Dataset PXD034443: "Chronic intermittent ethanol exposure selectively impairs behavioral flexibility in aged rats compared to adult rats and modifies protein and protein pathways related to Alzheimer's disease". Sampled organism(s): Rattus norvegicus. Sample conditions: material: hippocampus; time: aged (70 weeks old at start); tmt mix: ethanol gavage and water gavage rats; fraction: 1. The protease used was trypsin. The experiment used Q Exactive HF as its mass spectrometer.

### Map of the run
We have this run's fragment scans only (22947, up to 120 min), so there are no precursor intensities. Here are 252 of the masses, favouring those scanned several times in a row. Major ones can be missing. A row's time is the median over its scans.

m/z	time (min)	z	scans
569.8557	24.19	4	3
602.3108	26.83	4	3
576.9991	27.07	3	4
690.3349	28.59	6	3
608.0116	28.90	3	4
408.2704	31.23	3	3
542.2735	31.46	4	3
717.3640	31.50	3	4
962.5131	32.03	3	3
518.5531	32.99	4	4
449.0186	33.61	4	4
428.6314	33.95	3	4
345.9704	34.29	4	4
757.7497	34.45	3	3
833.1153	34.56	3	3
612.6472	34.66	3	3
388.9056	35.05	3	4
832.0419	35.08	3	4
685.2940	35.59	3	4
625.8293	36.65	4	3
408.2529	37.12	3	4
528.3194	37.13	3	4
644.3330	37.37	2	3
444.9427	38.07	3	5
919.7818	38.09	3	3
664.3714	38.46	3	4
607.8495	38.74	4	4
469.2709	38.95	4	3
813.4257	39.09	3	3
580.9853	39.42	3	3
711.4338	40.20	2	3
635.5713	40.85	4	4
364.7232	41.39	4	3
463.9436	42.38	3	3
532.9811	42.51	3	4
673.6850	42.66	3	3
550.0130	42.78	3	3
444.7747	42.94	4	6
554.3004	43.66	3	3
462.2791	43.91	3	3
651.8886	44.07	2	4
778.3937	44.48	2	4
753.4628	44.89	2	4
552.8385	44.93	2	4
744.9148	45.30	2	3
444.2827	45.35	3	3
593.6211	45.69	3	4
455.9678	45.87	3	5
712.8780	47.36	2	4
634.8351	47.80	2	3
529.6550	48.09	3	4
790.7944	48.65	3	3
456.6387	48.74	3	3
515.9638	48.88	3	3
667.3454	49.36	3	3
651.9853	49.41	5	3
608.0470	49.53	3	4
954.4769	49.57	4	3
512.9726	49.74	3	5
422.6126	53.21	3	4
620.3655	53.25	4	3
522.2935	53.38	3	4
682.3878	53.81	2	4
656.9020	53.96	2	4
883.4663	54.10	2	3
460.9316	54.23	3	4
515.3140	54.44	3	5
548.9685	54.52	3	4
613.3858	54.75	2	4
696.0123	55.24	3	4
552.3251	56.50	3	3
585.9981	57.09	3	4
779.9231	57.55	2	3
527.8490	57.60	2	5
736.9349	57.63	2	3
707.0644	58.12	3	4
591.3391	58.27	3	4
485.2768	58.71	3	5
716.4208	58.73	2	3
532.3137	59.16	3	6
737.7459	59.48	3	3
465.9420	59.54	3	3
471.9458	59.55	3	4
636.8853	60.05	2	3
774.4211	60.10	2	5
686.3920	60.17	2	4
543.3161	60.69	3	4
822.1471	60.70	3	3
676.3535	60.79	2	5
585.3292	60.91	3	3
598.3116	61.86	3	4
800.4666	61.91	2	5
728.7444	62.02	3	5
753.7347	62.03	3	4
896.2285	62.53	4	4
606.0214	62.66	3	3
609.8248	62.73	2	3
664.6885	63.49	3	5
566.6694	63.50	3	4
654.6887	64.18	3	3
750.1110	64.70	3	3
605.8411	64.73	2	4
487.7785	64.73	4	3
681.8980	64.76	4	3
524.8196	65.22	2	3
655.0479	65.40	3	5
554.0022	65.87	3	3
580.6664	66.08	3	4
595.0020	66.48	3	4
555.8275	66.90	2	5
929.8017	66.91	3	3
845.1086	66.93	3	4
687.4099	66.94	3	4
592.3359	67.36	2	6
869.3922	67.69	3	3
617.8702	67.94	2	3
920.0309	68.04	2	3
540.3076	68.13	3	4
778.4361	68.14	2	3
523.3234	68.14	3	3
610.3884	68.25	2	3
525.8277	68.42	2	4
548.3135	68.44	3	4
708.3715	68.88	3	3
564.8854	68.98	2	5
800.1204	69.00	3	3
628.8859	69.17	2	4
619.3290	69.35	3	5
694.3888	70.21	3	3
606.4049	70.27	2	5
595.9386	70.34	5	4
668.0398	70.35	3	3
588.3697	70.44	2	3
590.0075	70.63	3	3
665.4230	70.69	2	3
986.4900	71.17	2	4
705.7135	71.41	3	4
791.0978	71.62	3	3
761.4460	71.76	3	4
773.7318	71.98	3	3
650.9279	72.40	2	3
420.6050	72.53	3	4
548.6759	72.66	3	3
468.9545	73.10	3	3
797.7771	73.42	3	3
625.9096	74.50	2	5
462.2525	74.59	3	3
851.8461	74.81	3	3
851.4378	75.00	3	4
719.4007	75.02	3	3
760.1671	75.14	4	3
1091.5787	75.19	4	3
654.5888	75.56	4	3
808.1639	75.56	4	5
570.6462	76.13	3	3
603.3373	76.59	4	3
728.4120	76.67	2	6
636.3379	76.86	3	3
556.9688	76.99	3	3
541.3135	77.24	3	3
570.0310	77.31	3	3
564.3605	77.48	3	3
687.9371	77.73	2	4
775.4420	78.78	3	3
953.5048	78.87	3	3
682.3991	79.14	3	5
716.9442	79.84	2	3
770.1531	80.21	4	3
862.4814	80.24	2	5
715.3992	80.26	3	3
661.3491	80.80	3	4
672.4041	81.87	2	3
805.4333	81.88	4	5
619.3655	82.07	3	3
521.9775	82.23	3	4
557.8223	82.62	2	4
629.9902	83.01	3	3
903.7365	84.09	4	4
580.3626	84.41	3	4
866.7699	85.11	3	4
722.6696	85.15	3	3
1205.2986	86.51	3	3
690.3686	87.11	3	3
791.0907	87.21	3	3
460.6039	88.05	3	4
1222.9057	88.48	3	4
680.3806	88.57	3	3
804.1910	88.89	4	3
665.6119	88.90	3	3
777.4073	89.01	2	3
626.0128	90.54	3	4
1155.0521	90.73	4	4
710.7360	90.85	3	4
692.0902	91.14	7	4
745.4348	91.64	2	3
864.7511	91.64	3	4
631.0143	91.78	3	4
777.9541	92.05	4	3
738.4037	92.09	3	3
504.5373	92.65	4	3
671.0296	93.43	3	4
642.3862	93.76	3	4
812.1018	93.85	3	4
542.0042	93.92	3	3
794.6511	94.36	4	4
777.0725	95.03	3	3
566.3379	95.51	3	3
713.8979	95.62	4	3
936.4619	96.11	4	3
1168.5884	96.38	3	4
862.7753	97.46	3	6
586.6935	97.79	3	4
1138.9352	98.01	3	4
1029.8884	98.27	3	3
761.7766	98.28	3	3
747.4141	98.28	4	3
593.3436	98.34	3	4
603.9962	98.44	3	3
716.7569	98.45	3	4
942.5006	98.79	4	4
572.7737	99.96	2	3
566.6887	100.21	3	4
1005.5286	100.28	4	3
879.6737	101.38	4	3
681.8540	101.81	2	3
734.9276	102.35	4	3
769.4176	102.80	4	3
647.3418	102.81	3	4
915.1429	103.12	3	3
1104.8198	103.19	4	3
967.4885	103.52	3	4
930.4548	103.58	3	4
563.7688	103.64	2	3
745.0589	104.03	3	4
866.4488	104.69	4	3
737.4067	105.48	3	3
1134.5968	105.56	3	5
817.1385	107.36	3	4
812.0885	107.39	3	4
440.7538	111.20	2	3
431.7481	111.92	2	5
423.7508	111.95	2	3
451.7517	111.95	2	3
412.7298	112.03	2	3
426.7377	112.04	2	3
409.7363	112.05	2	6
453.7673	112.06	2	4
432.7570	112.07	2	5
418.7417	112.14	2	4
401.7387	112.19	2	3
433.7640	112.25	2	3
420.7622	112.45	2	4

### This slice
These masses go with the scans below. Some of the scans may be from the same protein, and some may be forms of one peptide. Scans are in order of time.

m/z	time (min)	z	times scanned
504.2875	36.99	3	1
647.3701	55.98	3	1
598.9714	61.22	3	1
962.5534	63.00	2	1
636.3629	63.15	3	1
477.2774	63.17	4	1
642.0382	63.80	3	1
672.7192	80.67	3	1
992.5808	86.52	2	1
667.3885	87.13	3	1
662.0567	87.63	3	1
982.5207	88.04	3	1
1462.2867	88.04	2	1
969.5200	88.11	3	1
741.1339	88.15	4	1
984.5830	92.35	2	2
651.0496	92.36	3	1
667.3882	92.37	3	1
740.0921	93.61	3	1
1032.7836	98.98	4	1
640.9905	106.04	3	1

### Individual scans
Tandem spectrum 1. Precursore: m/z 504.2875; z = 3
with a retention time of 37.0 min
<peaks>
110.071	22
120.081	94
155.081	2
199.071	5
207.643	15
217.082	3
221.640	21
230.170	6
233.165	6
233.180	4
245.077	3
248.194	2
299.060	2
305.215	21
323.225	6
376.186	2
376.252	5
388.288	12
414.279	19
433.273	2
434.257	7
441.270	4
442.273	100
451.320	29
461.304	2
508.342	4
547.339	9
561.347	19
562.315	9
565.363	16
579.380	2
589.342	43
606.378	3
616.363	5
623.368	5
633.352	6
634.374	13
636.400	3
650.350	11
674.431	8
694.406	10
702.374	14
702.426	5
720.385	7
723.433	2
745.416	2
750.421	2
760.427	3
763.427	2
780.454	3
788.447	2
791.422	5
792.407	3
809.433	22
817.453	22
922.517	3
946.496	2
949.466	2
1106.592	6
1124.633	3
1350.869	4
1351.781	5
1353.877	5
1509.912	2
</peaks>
Leading candidate: (+304.21)-HFIDENK(+304.21)
P(correct): 99%
Lower-ranked matches: none found
Peak identities:
442.273  b1
120.081  imm F
589.342  b2
451.320  y1
110.071  imm H
817.453  b4
809.433  y4
305.215  whole tag
221.640  b1(2+)
561.347  a2
414.279  a1
565.363  y2
694.406  y3
674.431  a3
791.422  y4-H2O
702.426  b3
922.517  y5
217.082  internal DE-CO
792.407  y4-NH3
245.077  internal DE
946.496  b5
376.186  internal FID

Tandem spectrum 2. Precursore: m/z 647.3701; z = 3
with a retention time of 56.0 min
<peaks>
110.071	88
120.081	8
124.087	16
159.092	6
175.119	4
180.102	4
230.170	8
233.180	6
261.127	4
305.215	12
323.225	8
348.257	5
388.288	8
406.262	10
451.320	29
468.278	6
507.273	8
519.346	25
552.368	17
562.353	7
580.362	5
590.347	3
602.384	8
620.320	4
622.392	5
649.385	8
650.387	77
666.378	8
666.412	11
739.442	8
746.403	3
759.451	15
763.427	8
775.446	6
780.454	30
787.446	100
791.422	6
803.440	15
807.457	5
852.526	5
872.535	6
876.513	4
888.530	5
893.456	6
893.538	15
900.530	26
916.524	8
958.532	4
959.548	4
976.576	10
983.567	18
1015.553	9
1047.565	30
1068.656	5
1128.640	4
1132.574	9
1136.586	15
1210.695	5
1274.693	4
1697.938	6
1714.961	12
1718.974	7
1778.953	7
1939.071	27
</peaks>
Leading candidate: (+304.21)-TIMHLM(+15.99)INNTK(+304.21)
P(correct): 98%
Lower-ranked matches: none found
Peak identities:
787.446  b4
110.071  imm H
650.387  b3
1047.565  b6
780.454  y4
451.320  y1
900.530  b5
519.346  b2
983.567  b6-CH4SO
552.368  y2
759.451  a4
893.538  y5
305.215  whole tag
666.412  y3
976.576  y6-CH4SO
406.262  b1
763.427  y4-NH3
649.385  y3-NH3
872.535  a5
622.392  a3
1210.695  b8-CH4SO
876.513  y5-NH3
1274.693  b8
261.127  internal LM(+15.99)

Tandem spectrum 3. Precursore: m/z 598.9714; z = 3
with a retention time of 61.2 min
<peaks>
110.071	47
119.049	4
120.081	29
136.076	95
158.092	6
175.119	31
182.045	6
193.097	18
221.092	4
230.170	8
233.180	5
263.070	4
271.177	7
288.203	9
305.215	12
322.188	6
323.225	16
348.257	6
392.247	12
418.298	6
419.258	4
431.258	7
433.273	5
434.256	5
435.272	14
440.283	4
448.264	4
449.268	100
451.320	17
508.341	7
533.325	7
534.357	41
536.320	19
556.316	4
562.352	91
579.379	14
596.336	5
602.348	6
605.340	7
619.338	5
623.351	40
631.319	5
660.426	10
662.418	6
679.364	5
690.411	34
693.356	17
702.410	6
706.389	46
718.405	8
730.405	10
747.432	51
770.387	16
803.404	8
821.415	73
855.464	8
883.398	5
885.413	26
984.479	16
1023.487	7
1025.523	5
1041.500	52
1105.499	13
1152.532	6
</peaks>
Leading candidate: (+304.21)-SGLQGYDM(+15.99)STFIR
P(correct): 99%
Lower-ranked matches: none found
Peak identities:
449.268  b2
136.076  imm Y
562.352  b3
821.415  y7-CH4SO
1041.500  y9-CH4SO
747.432  b5
706.389  y6-CH4SO
534.357  a3
623.351  y5
690.411  b4
175.119  y1
120.081  imm F
885.413  y7
536.320  y4
193.097  internal GY-CO
770.387  y6
984.479  y8-CH4SO
435.272  y3
1105.499  y9
392.247  b1
305.215  whole tag
730.405  b5-NH3
288.203  y2
605.340  y5-H2O
271.177  y2-NH3
431.258  b2-H2O
158.092  y1-NH3
662.418  a4
1025.523  b7
263.070  internal DM(+15.99)
221.092  internal GY

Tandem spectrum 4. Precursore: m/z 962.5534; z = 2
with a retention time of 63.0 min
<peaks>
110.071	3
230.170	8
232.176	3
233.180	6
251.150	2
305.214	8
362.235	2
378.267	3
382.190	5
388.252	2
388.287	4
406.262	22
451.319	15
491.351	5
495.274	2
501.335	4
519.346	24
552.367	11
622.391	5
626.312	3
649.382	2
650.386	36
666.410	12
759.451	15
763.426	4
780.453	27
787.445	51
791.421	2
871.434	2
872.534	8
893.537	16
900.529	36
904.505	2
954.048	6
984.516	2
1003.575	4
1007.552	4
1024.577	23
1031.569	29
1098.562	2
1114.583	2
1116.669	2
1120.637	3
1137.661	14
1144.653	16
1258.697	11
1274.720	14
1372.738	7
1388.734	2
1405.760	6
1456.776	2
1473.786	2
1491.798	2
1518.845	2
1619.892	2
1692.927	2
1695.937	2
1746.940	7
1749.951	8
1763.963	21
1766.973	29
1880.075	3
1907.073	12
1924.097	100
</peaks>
Relative to scan 2, the neutral mass is about 16.00 Da lighter. The peaks in common include scan 2's b3, b4, b5, y1, y2, y3, y4 and y5. Shifted by that mass: that scan's b6 to 1031.569, b8 to 1258.697.
Leading candidate: (+304.21)-TIMHLMINNTK(+304.21)
P(correct): 99%
Lower-ranked matches: none found
Peak identities:
1924.097  p
787.445  b4
900.529  b5
650.386  b3
1031.569  b6
780.453  y4
519.346  b2
1024.577  y6
406.262  b1
1144.653  b7
893.537  y5
451.319  y1
759.451  a4
1137.661  y7
1274.720  y8
666.410  y3
1258.697  b8
552.367  y2
305.214  whole tag
872.534  a5
1372.738  b9
1405.760  y9
954.048  p-NH3(2+)
491.351  a2
622.391  a3
382.190  internal IMH
501.335  b2-H2O
763.426  y4-NH3
1003.575  a6
1007.552  y6-NH3
110.071  imm H
378.267  a1
1120.637  y7-NH3
495.274  internal IMHL
1518.845  y10
251.150  internal HL
649.382  y3-NH3
1473.786  b10
1388.734  y9-NH3

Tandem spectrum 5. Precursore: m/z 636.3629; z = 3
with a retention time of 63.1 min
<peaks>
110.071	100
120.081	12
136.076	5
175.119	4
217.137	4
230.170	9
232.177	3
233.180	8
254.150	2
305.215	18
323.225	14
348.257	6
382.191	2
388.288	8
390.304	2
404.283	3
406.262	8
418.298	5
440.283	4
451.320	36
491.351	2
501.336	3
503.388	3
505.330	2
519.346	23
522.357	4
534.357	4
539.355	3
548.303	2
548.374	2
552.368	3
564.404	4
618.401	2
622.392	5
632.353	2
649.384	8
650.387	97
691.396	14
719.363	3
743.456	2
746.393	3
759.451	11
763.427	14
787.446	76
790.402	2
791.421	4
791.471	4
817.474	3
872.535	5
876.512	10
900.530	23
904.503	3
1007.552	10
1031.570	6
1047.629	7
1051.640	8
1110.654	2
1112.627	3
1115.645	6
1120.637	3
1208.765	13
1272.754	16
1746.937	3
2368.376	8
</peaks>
Against scan 4, the neutral mass is about 17.03 Da lighter. The peaks in common include scan 4's b1, b2, b3, b4, b5, b6, y1 and y2. Shifted by that mass: scan 4's y3 to 649.384, y4 to 763.427, y5 to 876.512, y6 to 1007.552, y7 to 1120.637.
Leading candidate: (+304.21)-TIMHLMINN(-17.03)TK(+304.21)
P(correct): 70%
Lower-ranked matches: none found
Peak identities:
110.071  imm H
650.387  b3
787.446  b4
451.320  y1
900.530  b5
519.346  b2
305.215  whole tag
763.427  y4
759.451  a4
1007.552  y6
876.512  y5
649.384  y3
406.262  b1
1031.570  b6
872.535  a5
622.392  a3
534.357  y2-H2O
1120.637  y7
552.368  y2
501.336  b2-H2O
491.351  a2
632.353  y3-NH3
382.191  internal IMH

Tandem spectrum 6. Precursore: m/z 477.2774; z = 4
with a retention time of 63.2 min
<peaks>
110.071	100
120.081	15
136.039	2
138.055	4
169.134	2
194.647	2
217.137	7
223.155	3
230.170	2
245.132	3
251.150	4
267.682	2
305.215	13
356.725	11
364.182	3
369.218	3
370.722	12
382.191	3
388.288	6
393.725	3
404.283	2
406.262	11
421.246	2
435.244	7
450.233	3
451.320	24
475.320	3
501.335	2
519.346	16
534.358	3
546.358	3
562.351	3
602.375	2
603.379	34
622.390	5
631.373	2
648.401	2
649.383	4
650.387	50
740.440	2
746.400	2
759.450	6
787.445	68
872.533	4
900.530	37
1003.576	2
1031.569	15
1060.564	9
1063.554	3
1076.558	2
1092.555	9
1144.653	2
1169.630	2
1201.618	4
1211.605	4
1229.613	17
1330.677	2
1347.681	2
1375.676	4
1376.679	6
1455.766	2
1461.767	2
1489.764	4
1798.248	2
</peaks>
Against scan 4, this peptide measures about 18.01 Da lighter. Recurring here: that scan's b1, b2, b3, b4, b5, b6, b7 and y1. Shifted by that mass: scan 4's b10 to 1455.766, y2 to 534.358, y3 to 648.401.
Leading candidate: (+304.21)-TIMHLMINNT(-18.01)K(+304.21)
P(correct): 90%
Lower-ranked matches: none found
Peak identities:
110.071  imm H
787.445  b4
650.387  b3
900.530  b5
451.320  y1
519.346  b2
1031.569  b6
305.215  whole tag
406.262  b1
217.137  internal IM-CO
759.450  a4
622.390  a3
872.533  a5
251.150  internal HL
245.132  internal IM
382.191  internal IMH
534.358  y2
223.155  internal HL-CO
1455.766  b10
648.401  y3
631.373  y3-NH3
267.682  y2(2+)
501.335  b2-H2O
1003.576  a6
1144.653  b7

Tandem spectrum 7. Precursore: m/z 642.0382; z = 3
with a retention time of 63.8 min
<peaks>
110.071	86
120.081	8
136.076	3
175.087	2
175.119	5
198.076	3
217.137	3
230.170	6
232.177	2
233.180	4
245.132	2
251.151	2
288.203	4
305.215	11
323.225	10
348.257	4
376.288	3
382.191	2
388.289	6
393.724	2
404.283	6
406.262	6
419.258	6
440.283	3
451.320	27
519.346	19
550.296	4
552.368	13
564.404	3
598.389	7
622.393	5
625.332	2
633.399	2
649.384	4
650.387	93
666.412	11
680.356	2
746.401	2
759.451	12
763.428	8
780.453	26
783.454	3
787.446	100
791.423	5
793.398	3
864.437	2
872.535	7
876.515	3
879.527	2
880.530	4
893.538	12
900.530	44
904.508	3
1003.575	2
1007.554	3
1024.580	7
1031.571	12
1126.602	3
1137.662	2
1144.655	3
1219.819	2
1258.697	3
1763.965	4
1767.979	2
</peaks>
Same neutral mass as scan 4, in a different charge state. The peaks in common include that scan's b8, y1, y2, y3, y4, y5, y6 and y7.
Leading candidate: (+304.21)-TIMHLMINNTK(+304.21)
P(correct): 99%
Lower-ranked matches: none found
Peak identities:
787.446  b4
650.387  b3
110.071  imm H
900.530  b5
451.320  y1
780.453  y4
519.346  b2
552.368  y2
759.451  a4
893.538  y5
1031.571  b6
666.412  y3
305.215  whole tag
763.428  y4-NH3
872.535  a5
1024.580  y6
406.262  b1
622.393  a3
649.384  y3-NH3
217.137  internal IM-CO
876.515  y5-NH3
1258.697  b8
1007.554  y6-NH3
1144.655  b7
382.191  internal IMH
245.132  internal IM
251.151  internal HL
1137.662  y7
1003.575  a6

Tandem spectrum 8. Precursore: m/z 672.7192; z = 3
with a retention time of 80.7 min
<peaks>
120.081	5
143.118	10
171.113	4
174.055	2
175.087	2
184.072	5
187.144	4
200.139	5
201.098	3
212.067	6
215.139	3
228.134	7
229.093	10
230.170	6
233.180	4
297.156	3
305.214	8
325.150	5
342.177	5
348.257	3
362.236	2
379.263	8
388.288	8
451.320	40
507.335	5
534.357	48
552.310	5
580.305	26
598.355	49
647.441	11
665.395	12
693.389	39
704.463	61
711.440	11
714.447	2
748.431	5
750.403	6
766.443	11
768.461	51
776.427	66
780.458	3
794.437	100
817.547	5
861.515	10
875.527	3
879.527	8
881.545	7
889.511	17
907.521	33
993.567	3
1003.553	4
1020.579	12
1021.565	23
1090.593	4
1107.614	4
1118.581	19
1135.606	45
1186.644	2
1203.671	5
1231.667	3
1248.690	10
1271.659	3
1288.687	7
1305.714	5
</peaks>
Leading candidate: (+304.21)-GW(+31.99)LTINNIGIM(+15.99)K(+304.21)
P(correct): 90%
Lower-ranked matches: none found
Peak identities:
794.437  b4
776.427  b4-H2O
704.463  y4-CH4SO
768.461  y4
598.355  y2
534.357  y2-CH4SO
1135.606  b7
451.320  y1
693.389  b3
907.521  b5
580.305  b2
1021.565  b6
1118.581  b7-NH3
889.511  b5-H2O
665.395  a3
711.440  y3
647.441  y3-CH4SO
766.443  a4
143.118  internal IG-CO
1248.690  b8
229.093  internal NN
305.214  whole tag
879.527  a5
1288.687  b9-NH3
228.134  internal IN
881.545  y5
342.177  internal INN
817.547  y5-CH4SO
1305.714  b9
552.310  a2
200.139  internal IN-CO
1107.614  a7
187.144  internal LT-CO
171.113  internal IG
1003.553  b6-H2O
215.139  internal LT
1231.667  b8-NH3
201.098  internal NN-CO
993.567  a6
362.236  b1

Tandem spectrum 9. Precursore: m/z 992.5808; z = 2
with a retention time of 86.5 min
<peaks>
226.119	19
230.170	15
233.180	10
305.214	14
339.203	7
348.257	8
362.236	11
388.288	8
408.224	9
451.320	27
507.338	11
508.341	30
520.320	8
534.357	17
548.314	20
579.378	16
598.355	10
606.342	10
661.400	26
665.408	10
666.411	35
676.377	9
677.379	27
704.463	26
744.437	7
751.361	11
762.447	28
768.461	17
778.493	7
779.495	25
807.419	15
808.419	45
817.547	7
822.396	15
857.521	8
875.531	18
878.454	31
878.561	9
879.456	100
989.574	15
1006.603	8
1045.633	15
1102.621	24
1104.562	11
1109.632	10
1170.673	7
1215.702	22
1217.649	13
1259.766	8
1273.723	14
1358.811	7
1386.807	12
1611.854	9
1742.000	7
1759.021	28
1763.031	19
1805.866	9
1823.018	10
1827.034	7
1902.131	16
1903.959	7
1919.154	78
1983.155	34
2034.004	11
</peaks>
Compared with scan 8, the neutral mass is about 31.99 Da lighter. The peaks in common include that scan's b1, y1, y2 and y4. Shifted by that mass: scan 8's b2 to 548.314, b3 to 661.400, b4 to 762.447, b5 to 875.531, b6 to 989.574.
Leading candidate: (+304.21)-GWLTINNIGIM(+15.99)K(+304.21)
P(correct): 99%
Lower-ranked matches: none found
Peak identities:
762.447  b4
451.320  y1
661.400  b3
704.463  y4-CH4SO
548.314  b2
875.531  b5
768.461  y4
534.357  y2-CH4SO
989.574  b6
1045.633  y7-CH4SO
1273.723  b9
305.214  whole tag
1386.807  b10
362.236  b1
598.355  y2
1109.632  y7
857.521  b5-H2O
520.320  a2
1259.766  y9-CH4SO
817.547  y5-CH4SO
1358.811  a10
744.437  b4-H2O

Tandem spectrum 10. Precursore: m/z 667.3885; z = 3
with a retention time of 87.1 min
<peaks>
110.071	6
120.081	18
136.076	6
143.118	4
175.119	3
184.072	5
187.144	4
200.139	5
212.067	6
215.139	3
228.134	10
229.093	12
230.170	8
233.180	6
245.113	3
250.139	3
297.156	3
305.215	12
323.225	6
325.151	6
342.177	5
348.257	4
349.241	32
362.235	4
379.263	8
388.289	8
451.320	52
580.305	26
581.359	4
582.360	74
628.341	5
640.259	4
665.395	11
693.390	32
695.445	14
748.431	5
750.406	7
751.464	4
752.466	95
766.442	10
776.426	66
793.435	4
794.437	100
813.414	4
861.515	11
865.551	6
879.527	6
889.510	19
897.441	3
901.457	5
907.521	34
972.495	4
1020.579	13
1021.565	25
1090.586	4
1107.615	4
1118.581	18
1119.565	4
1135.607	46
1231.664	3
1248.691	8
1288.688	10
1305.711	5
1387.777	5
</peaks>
Compared with scan 8, this peptide measures about 15.99 Da lighter. The peaks in common include scan 8's b3, b4, b5, b6, b7, b8, b9 and y1. Shifted by that mass: that scan's y2 to 582.360, y3 to 695.445, y4 to 752.466, y5 to 865.551.
Leading candidate: (+304.21)-GW(+31.99)LTINNIGIMK(+304.21)
P(correct): 90%
Lower-ranked matches: none found
Peak identities:
794.437  b4
752.466  y4
582.360  y2
776.426  b4-H2O
451.320  y1
1135.607  b7
907.521  b5
693.390  b3
580.305  b2
1021.565  b6
889.510  b5-H2O
1118.581  b7-NH3
695.445  y3
305.215  whole tag
229.093  internal NN
665.395  a3
766.442  a4
228.134  internal IN
1288.688  b9-NH3
1248.691  b8
865.551  y5
879.527  a5
342.177  internal INN
1305.711  b9
200.139  internal IN-CO
187.144  internal LT-CO
1107.615  a7
362.235  b1
215.139  internal LT
1231.664  b8-NH3

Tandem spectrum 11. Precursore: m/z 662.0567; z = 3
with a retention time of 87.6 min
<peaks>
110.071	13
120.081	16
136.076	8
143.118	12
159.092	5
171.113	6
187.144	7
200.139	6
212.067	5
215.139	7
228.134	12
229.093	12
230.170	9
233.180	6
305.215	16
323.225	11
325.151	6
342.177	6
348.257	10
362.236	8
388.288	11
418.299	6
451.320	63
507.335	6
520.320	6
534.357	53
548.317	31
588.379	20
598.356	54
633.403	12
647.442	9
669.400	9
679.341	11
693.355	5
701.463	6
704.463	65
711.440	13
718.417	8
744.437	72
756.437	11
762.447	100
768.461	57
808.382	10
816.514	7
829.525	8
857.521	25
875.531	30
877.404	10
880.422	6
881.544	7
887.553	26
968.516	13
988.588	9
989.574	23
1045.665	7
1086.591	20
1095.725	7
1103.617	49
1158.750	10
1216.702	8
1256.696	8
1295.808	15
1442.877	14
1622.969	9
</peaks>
Same neutral mass as scan 9, at another charge. Recurring here: that scan's b1, b2, b4, b5, b6, y1, y2 and y4.
Leading candidate: (+304.21)-GWLTINNIGIM(+15.99)K(+304.21)
P(correct): 99%
Lower-ranked matches: none found
Peak identities:
762.447  b4
744.437  b4-H2O
704.463  y4-CH4SO
451.320  y1
768.461  y4
598.356  y2
534.357  y2-CH4SO
1103.617  b7
548.317  b2
875.531  b5
857.521  b5-H2O
989.574  b6
1086.591  b7-NH3
305.215  whole tag
711.440  y3
143.118  internal IG-CO
633.403  a3
229.093  internal NN
228.134  internal IN
647.442  y3-CH4SO
362.236  b1
1216.702  b8
1256.696  b9-NH3
881.544  y5
187.144  internal LT-CO
215.139  internal LT
342.177  internal INN
520.320  a2
171.113  internal IG
200.139  internal IN-CO
159.092  imm W

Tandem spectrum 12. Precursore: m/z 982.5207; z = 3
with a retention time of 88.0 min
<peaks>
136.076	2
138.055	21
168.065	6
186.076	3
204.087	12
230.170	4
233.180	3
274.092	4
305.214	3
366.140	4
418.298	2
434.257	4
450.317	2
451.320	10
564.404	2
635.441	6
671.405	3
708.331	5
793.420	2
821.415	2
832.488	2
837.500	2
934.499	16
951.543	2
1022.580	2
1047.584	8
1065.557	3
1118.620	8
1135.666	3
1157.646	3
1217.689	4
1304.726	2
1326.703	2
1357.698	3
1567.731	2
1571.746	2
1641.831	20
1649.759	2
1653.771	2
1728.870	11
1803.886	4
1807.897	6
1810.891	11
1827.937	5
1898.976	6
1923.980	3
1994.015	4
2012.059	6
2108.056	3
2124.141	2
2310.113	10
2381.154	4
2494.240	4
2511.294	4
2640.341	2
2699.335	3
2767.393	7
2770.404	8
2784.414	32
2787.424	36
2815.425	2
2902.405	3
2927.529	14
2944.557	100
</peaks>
Leading candidate: (+304.21)-ENC(+57.02)LILAVSPANSDLANSDALK(+304.21) plus a sodium ion in place of a proton (+21.982 Da), site not determined
P(correct): 90%
Lower-ranked matches: none found
Peak identities:
1641.831  y13
934.499  b5
1810.891  b14
1728.870  y14
451.320  y1
1047.584  b6
1118.620  b7
635.441  y3
2012.059  y17
1898.976  y16
708.331  b3
1827.937  y15
1217.689  b8
434.257  b1
1135.666  y8
305.214  whole tag
1923.980  b15
951.543  y6
564.404  y2
837.500  y5
821.415  b4
1304.726  b9
1022.580  y7
793.420  a4

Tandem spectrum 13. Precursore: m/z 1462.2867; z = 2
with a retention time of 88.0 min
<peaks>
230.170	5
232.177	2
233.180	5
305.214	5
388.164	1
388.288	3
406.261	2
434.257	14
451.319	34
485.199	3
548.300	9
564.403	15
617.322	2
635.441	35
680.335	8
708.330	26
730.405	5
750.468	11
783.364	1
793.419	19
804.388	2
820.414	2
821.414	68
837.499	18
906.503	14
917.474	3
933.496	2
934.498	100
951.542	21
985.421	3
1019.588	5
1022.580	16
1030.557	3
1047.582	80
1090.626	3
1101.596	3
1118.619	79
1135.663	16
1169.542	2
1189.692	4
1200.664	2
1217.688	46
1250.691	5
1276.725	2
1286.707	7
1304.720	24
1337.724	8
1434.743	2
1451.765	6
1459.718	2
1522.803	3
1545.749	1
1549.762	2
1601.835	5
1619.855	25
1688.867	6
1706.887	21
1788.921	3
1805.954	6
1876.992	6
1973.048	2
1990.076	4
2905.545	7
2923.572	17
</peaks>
Relative to scan 12, the neutral mass is about 21.98 Da lighter. Recurring here: that scan's b9, y1, y2, y3, y5, y6, y7 and y8. Shifted by that mass: that scan's b14 to 1788.921, y13 to 1619.855, y14 to 1706.887, y15 to 1805.954, y16 to 1876.992.
Leading candidate: (+304.21)-ENC(+57.02)LILAVSPANSDLANSDALK(+304.21)
P(correct): 99%
Lower-ranked matches: none found
Peak identities:
934.498  b5
1047.582  b6
1118.619  b7
821.414  b4
1217.688  b8
635.441  y3
451.319  y1
708.330  b3
1619.855  y13
1304.720  b9
1706.887  y14
951.542  y6
793.419  a4
837.499  y5
2923.572  p
1022.580  y7
1135.663  y8
564.403  y2
906.503  a5
434.257  b1
750.468  y4
548.300  b2
1337.724  y10
680.335  a3
1286.707  b9-H2O
1451.765  y11
1876.992  y16
1805.954  y15
1688.867  y14-H2O
1250.691  y9
305.214  whole tag
1601.835  y13-H2O
1019.588  a6
1990.076  y17
1189.692  a8
1030.557  b6-NH3
917.474  b5-NH3
1090.626  a7
1101.596  b7-NH3
485.199  internal PANSD
1788.921  b14
1522.803  y12
406.261  a1
1276.725  a9
1200.664  b8-NH3
1973.048  b16
804.388  b4-NH3
1434.743  y11-NH3
388.164  internal NC(+57.02)L

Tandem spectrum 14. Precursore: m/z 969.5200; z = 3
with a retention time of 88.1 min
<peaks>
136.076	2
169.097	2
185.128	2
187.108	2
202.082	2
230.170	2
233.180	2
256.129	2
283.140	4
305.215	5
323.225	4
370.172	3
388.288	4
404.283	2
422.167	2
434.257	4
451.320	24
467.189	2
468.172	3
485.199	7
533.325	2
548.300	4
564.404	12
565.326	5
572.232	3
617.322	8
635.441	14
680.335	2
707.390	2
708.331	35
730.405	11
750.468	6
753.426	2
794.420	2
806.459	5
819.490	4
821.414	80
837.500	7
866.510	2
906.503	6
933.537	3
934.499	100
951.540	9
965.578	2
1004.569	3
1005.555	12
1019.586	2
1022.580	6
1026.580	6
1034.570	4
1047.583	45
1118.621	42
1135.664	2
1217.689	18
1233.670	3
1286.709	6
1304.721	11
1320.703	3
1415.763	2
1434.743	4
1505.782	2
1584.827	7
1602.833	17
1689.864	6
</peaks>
Leading candidate: not identified

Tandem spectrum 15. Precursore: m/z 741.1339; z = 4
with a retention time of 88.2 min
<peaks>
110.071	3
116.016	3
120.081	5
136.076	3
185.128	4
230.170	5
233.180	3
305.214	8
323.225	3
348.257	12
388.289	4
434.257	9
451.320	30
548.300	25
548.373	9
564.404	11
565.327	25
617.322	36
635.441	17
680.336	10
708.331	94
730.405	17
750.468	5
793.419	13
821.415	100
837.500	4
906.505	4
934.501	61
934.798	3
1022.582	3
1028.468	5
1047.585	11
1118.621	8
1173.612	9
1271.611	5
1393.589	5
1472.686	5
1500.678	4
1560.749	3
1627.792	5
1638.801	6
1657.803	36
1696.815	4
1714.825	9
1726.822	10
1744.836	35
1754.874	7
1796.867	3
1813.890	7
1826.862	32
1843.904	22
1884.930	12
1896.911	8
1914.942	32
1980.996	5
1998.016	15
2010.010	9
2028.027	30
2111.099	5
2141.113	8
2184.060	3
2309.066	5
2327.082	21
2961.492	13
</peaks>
Compared with scan 13, this peptide measures about 37.95 Da heavier. Recurring here: that scan's b6, b7, y1, y2, y3, y4, y5 and y7. Shifted by that mass: scan 13's b14 to 1826.862, y12 to 1560.749, y13 to 1657.803, y14 to 1744.836, y15 to 1843.904.
Leading candidate: (+304.21)-ENC(+57.02)LILAVSPANSDLANSDALK(+304.21), carrying a calcium ion in place of two protons (+37.947 Da) at an undetermined site
P(correct): 90%
Lower-ranked matches: none found
Peak identities:
821.415  b4
708.331  b3
934.501  b5
1657.803  y13
1744.836  y14
1826.862  b14
1914.942  y16
2028.027  y17
451.320  y1
548.300  b2
1843.904  y15
2327.082  b19
635.441  y3
793.419  a4
564.404  y2
1047.585  b6
680.336  a3
1726.822  y14-H2O
434.257  b1
2010.010  y17-H2O
2141.113  y18
305.214  whole tag
1118.621  b7
1271.611  y9-NH3
1472.686  y11-NH3
750.468  y4
2309.066  b19-H2O
837.500  y5
906.505  a5
185.128  internal LA
1560.749  y12
1022.582  y7

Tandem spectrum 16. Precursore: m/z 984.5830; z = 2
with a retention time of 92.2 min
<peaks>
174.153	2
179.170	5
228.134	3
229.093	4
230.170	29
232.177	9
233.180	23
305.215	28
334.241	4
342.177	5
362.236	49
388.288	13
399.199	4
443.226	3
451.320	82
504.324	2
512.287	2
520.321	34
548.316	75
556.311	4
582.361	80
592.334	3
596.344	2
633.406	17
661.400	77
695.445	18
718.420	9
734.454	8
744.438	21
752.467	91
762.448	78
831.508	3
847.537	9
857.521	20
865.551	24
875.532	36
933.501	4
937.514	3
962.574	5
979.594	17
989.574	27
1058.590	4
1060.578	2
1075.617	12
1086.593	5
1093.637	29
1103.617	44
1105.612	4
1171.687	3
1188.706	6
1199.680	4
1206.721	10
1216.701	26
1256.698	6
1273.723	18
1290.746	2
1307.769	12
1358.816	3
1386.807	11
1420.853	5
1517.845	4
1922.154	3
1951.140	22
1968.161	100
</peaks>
Relative to scan 9, this peptide measures about 16.00 Da lighter. Shared peaks include that scan's b2, b3, b4, b5, b6, b9, b10 and y1. Shifted by that mass: that scan's y2 to 582.361, y4 to 752.467, y7 to 1093.637.
Leading candidate: (+304.21)-GWLTINNIGIMK(+304.21)
P(correct): 99%
Lower-ranked matches: none found
Peak identities:
1968.161  p
752.467  y4
451.320  y1
582.361  y2
762.448  b4
661.400  b3
548.316  b2
362.236  b1
1103.617  b7
875.532  b5
520.321  a2
1093.637  y7
305.215  whole tag
989.574  b6
1216.701  b8
865.551  y5
744.438  b4-H2O
857.521  b5-H2O
695.445  y3
1273.723  b9
979.594  y6
633.406  a3
1307.769  y9
1075.617  a7
1386.807  b10
1206.721  y8
847.537  a5
734.454  y4-H2O
1188.706  a8
1256.698  b9-NH3
962.574  y6-NH3
342.177  internal INN
1420.853  y10
1086.593  b7-NH3
229.093  internal NN
1517.845  b11
1199.680  b8-NH3
399.199  internal NNIG
334.241  a1
1358.816  a10
443.226  internal TINN
228.134  internal IN
1290.746  y9-NH3

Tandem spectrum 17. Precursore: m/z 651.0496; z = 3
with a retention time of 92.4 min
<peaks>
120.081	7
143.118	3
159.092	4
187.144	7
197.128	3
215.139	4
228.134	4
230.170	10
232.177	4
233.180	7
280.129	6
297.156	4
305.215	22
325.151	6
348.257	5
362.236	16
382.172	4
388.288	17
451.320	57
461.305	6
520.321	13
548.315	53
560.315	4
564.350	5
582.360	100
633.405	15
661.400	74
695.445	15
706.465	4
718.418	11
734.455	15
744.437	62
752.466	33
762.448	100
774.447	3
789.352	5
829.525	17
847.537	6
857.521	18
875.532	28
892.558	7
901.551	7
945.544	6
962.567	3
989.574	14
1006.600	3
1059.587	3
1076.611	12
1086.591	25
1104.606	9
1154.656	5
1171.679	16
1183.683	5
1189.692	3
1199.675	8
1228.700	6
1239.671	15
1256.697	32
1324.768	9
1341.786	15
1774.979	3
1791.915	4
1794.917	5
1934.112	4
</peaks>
Against scan 16, the neutral mass is about 17.02 Da lighter. The peaks in common include scan 16's b3, b4, b5, b6, y1, y2, y3 and y4. Shifted by that mass: scan 16's b7 to 1086.591, b8 to 1199.675, b9 to 1256.697, y6 to 962.567, y7 to 1076.611.
Leading candidate: (+304.21)-GWLTINN(-17.03)IGIMK(+304.21)
P(correct): 75%
Lower-ranked matches: none found
Peak identities:
582.360  y2
762.448  b4
661.400  b3
744.437  b4-H2O
451.320  y1
548.315  b2
752.466  y4
1256.697  b9
875.532  b5
1086.591  b7
305.215  whole tag
857.521  b5-H2O
1171.679  a8
362.236  b1
1239.671  b9-NH3
734.455  y4-H2O
633.405  a3
695.445  y3
989.574  b6
520.321  a2
1076.611  y7
1199.675  b8
187.144  internal LT-CO
1228.700  a9
945.544  y6-NH3
325.151  internal INN(-17.03)
847.537  a5
564.350  y2-H2O
228.134  internal IN
215.139  internal LT
382.172  internal NN(-17.03)IG
159.092  imm W
1059.587  y7-NH3
962.567  y6
1189.692  y8
197.128  internal LT-H2O

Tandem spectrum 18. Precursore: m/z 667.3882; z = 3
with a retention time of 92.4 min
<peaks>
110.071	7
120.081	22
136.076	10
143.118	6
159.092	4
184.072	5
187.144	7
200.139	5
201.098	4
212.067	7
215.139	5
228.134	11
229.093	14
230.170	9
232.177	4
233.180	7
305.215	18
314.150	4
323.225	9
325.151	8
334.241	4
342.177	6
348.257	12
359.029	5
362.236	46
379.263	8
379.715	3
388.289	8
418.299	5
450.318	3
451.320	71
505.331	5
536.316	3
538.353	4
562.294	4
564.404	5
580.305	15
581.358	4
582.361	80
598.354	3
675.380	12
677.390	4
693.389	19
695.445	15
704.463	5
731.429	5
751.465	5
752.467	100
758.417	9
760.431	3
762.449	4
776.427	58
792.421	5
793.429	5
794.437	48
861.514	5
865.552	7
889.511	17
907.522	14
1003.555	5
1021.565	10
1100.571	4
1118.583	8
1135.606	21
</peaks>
The same precursor as scan 10, but 5 min later. The peaks in common include that scan's b5, b6, b7, y1, y2, y3, y4 and y5.
Leading candidate: (+304.21)-GW(+31.99)LTINNIGIMK(+304.21)
P(correct): 90%
Lower-ranked matches: none found
Peak identities:
752.467  y4
582.361  y2
451.320  y1
776.427  b4-H2O
794.437  b4
362.236  b1
1135.606  b7
693.389  b3
305.215  whole tag
889.511  b5-H2O
580.305  b2
695.445  y3
907.522  b5
229.093  internal NN
675.380  b3-H2O
228.134  internal IN
1021.565  b6
1118.583  b7-NH3
865.552  y5
187.144  internal LT-CO
342.177  internal INN
215.139  internal LT
200.139  internal IN-CO
1003.555  b6-H2O
334.241  a1
159.092  imm W
562.294  b2-H2O
201.098  internal NN-CO

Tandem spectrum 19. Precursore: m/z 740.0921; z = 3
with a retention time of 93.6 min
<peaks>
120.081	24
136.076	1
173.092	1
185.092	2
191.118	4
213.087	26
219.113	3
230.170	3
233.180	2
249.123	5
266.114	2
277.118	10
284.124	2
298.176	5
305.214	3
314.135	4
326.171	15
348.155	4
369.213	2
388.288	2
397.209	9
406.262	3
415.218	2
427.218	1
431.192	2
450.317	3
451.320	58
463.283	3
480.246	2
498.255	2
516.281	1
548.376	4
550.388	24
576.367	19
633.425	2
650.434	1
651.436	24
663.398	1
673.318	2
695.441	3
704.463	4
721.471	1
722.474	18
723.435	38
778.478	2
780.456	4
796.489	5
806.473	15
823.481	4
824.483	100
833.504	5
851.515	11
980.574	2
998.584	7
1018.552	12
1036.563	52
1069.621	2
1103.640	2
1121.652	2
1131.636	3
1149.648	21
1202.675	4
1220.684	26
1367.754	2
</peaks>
Leading candidate: (+304.21)-TGLFTPDLAFEATVK(+304.21)
P(correct): 99%
Lower-ranked matches: none found
Peak identities:
824.483  b5
451.320  y1
1036.563  b7
723.435  b4
1220.684  b9
213.087  internal PD
651.436  y3
120.081  imm F
550.388  y2
1149.648  b8
576.367  b3
722.474  y4
326.171  internal PDL
806.473  b5-H2O
1018.552  b7-H2O
851.515  y5
277.118  internal FE
397.209  internal PDLA
998.584  y6
796.489  a5
249.123  internal FT
833.504  y5-H2O
1202.675  b9-H2O
704.463  y4-H2O
314.135  internal TPD
548.376  a3
348.155  internal AFE
191.118  internal AF-CO
305.214  whole tag
1131.636  b8-H2O
219.113  internal AF
695.441  a4
463.283  b2
406.262  b1
1121.652  a8
673.318  internal PDLAFE
1069.621  y7
980.574  y6-H2O
1367.754  b10
633.425  y3-H2O
185.092  internal PD-CO
427.218  internal TPDL
173.092  internal AT

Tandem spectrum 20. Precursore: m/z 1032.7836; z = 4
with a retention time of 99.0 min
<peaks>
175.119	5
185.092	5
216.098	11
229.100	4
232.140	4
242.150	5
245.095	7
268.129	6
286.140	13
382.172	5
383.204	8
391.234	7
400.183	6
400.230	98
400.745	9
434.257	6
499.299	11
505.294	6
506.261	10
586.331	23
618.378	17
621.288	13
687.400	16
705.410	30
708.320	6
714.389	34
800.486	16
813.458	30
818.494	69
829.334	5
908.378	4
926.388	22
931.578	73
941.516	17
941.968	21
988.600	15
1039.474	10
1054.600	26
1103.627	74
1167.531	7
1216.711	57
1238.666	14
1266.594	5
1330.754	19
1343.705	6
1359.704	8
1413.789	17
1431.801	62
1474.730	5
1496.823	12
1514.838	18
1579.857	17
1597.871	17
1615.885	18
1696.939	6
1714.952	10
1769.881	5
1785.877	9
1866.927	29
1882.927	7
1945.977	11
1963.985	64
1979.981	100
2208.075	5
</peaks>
Leading candidate: (+304.21)-EALSIIGDINTTTVSTPMPPPVDDSW(+31.99)LQVQSVPAGR
P(correct): 85%
Lower-ranked matches: none found
Peak identities:
1979.981  y18
400.230  y4
1103.627  b8
931.578  b6
818.494  b5
1431.801  b11
1216.711  b9
714.389  y7
705.410  b4
813.458  y8
1054.600  y10
586.331  y6
941.968  y17(2+)
1330.754  b10
1615.885  b13-H2O
1514.838  b12-H2O
618.378  b3
941.516  y9
1413.789  b11-H2O
687.400  b4-H2O
800.486  b5-H2O
988.600  b7
286.140  internal IGD
621.288  internal PPPVDD
499.299  y5
216.098  internal NT
1714.952  b14-H2O
506.261  internal PPPVD
1785.877  y16
1359.704  y12
383.204  y4-NH3
391.234  internal PPPV
1882.927  y17
400.183  internal GDIN
434.257  b1
505.294  b2
1474.730  y13
242.150  internal LQ
2208.075  y20
175.119  y1
229.100  internal PM
232.140  y2

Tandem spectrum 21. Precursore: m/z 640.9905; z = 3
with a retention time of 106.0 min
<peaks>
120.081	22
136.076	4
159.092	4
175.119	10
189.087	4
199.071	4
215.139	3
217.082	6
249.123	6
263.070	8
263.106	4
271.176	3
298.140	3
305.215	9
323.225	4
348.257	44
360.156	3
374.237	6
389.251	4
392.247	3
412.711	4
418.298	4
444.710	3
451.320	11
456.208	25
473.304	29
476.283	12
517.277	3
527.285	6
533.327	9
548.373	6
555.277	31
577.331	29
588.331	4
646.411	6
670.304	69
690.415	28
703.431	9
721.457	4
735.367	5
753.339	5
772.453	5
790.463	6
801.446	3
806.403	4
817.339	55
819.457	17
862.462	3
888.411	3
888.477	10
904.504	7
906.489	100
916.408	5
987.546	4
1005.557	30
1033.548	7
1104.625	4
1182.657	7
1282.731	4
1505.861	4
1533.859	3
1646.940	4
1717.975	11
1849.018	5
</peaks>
Leading candidate: (+304.21)-C(+47.98)VDM(+15.99)VVSELTSTIR
P(correct): 90%
Lower-ranked matches: none found
Peak identities:
906.489  y8
670.304  b3
817.339  b4
555.277  b2
1005.557  y9
577.331  y5
690.415  y6
456.208  b1
819.457  y7
476.283  y4
175.119  y1
888.477  y8-H2O
305.215  whole tag
263.070  internal DM(+15.99)
527.285  a2
217.082  internal SE
753.339  b4-CH4SO
916.408  b5
199.071  internal SE-H2O
987.546  y9-H2O
1104.625  y10
389.251  y3
189.087  internal TS
888.411  a5
215.139  internal LT
801.446  y7-H2O
271.176  y2-NH3

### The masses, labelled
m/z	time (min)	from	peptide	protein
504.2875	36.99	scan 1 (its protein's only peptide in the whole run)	(+304.21)-HFIDENK(+304.21)	Ubr2 (rests on one peptide)
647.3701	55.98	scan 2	(+304.21)-TIMHLM(+15.99)INNTK(+304.21)	Dnm1 (or a close relative)
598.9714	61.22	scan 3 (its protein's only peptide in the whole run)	(+304.21)-SGLQGYDM(+15.99)STFIR	Picalm (rests on one peptide)
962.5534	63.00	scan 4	(+304.21)-TIMHLMINNTK(+304.21)	Dnm1 (or a close relative)
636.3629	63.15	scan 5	(+304.21)-TIMHLMINN(-17.03)TK(+304.21) (uncertain)	Dnm1 (or a close relative), if the peptide is right
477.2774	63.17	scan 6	(+304.21)-TIMHLMINNT(-18.01)K(+304.21)	Dnm1 (or a close relative)
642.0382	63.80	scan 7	(+304.21)-TIMHLMINNTK(+304.21)	Dnm1 (or a close relative)
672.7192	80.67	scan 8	(+304.21)-GW(+31.99)LTINNIGIM(+15.99)K(+304.21)	Dnm1
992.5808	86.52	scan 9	(+304.21)-GWLTINNIGIM(+15.99)K(+304.21)	Dnm1
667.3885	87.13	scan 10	(+304.21)-GW(+31.99)LTINNIGIMK(+304.21)	Dnm1
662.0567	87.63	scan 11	(+304.21)-GWLTINNIGIM(+15.99)K(+304.21)	Dnm1
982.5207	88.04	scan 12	(+304.21)-ENC(+57.02)LILAVSPANSDLANSDALK(+304.21), carrying a sodium ion in place of a proton (+21.982 Da) at an undetermined site	Dnm1
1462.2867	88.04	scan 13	(+304.21)-ENC(+57.02)LILAVSPANSDLANSDALK(+304.21)	Dnm1
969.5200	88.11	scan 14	unlabelled	-
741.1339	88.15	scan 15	(+304.21)-ENC(+57.02)LILAVSPANSDLANSDALK(+304.21) with a calcium ion in place of two protons (+37.947 Da); the site is not settled	Dnm1
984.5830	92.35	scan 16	(+304.21)-GWLTINNIGIMK(+304.21)	Dnm1
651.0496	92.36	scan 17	(+304.21)-GWLTINN(-17.03)IGIMK(+304.21) (uncertain)	Dnm1, if the peptide is right
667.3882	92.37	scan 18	(+304.21)-GW(+31.99)LTINNIGIMK(+304.21)	Dnm1
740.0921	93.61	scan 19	(+304.21)-TGLFTPDLAFEATVK(+304.21)	Dnm1
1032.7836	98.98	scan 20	(+304.21)-EALSIIGDINTTTVSTPMPPPVDDSW(+31.99)LQVQSVPAGR	Dnm1
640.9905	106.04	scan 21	(+304.21)-C(+47.98)VDM(+15.99)VVSELTSTIR	Dnm1

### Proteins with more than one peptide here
- Scans 2, 4, 6, 7, 8, 9, 10, 11, 12, 13, 15, 16, 18, 19, 20 and 21: 6 peptides of Dynamin-1 (Dnm1, P21575). These scans cover residues 167-188, 400-414, 427-440, 524-535, 684-694 and 737-772 of its 864 residues. 1 of the peptides could also come from a close relative. Scans 5 and 17 may belong here too.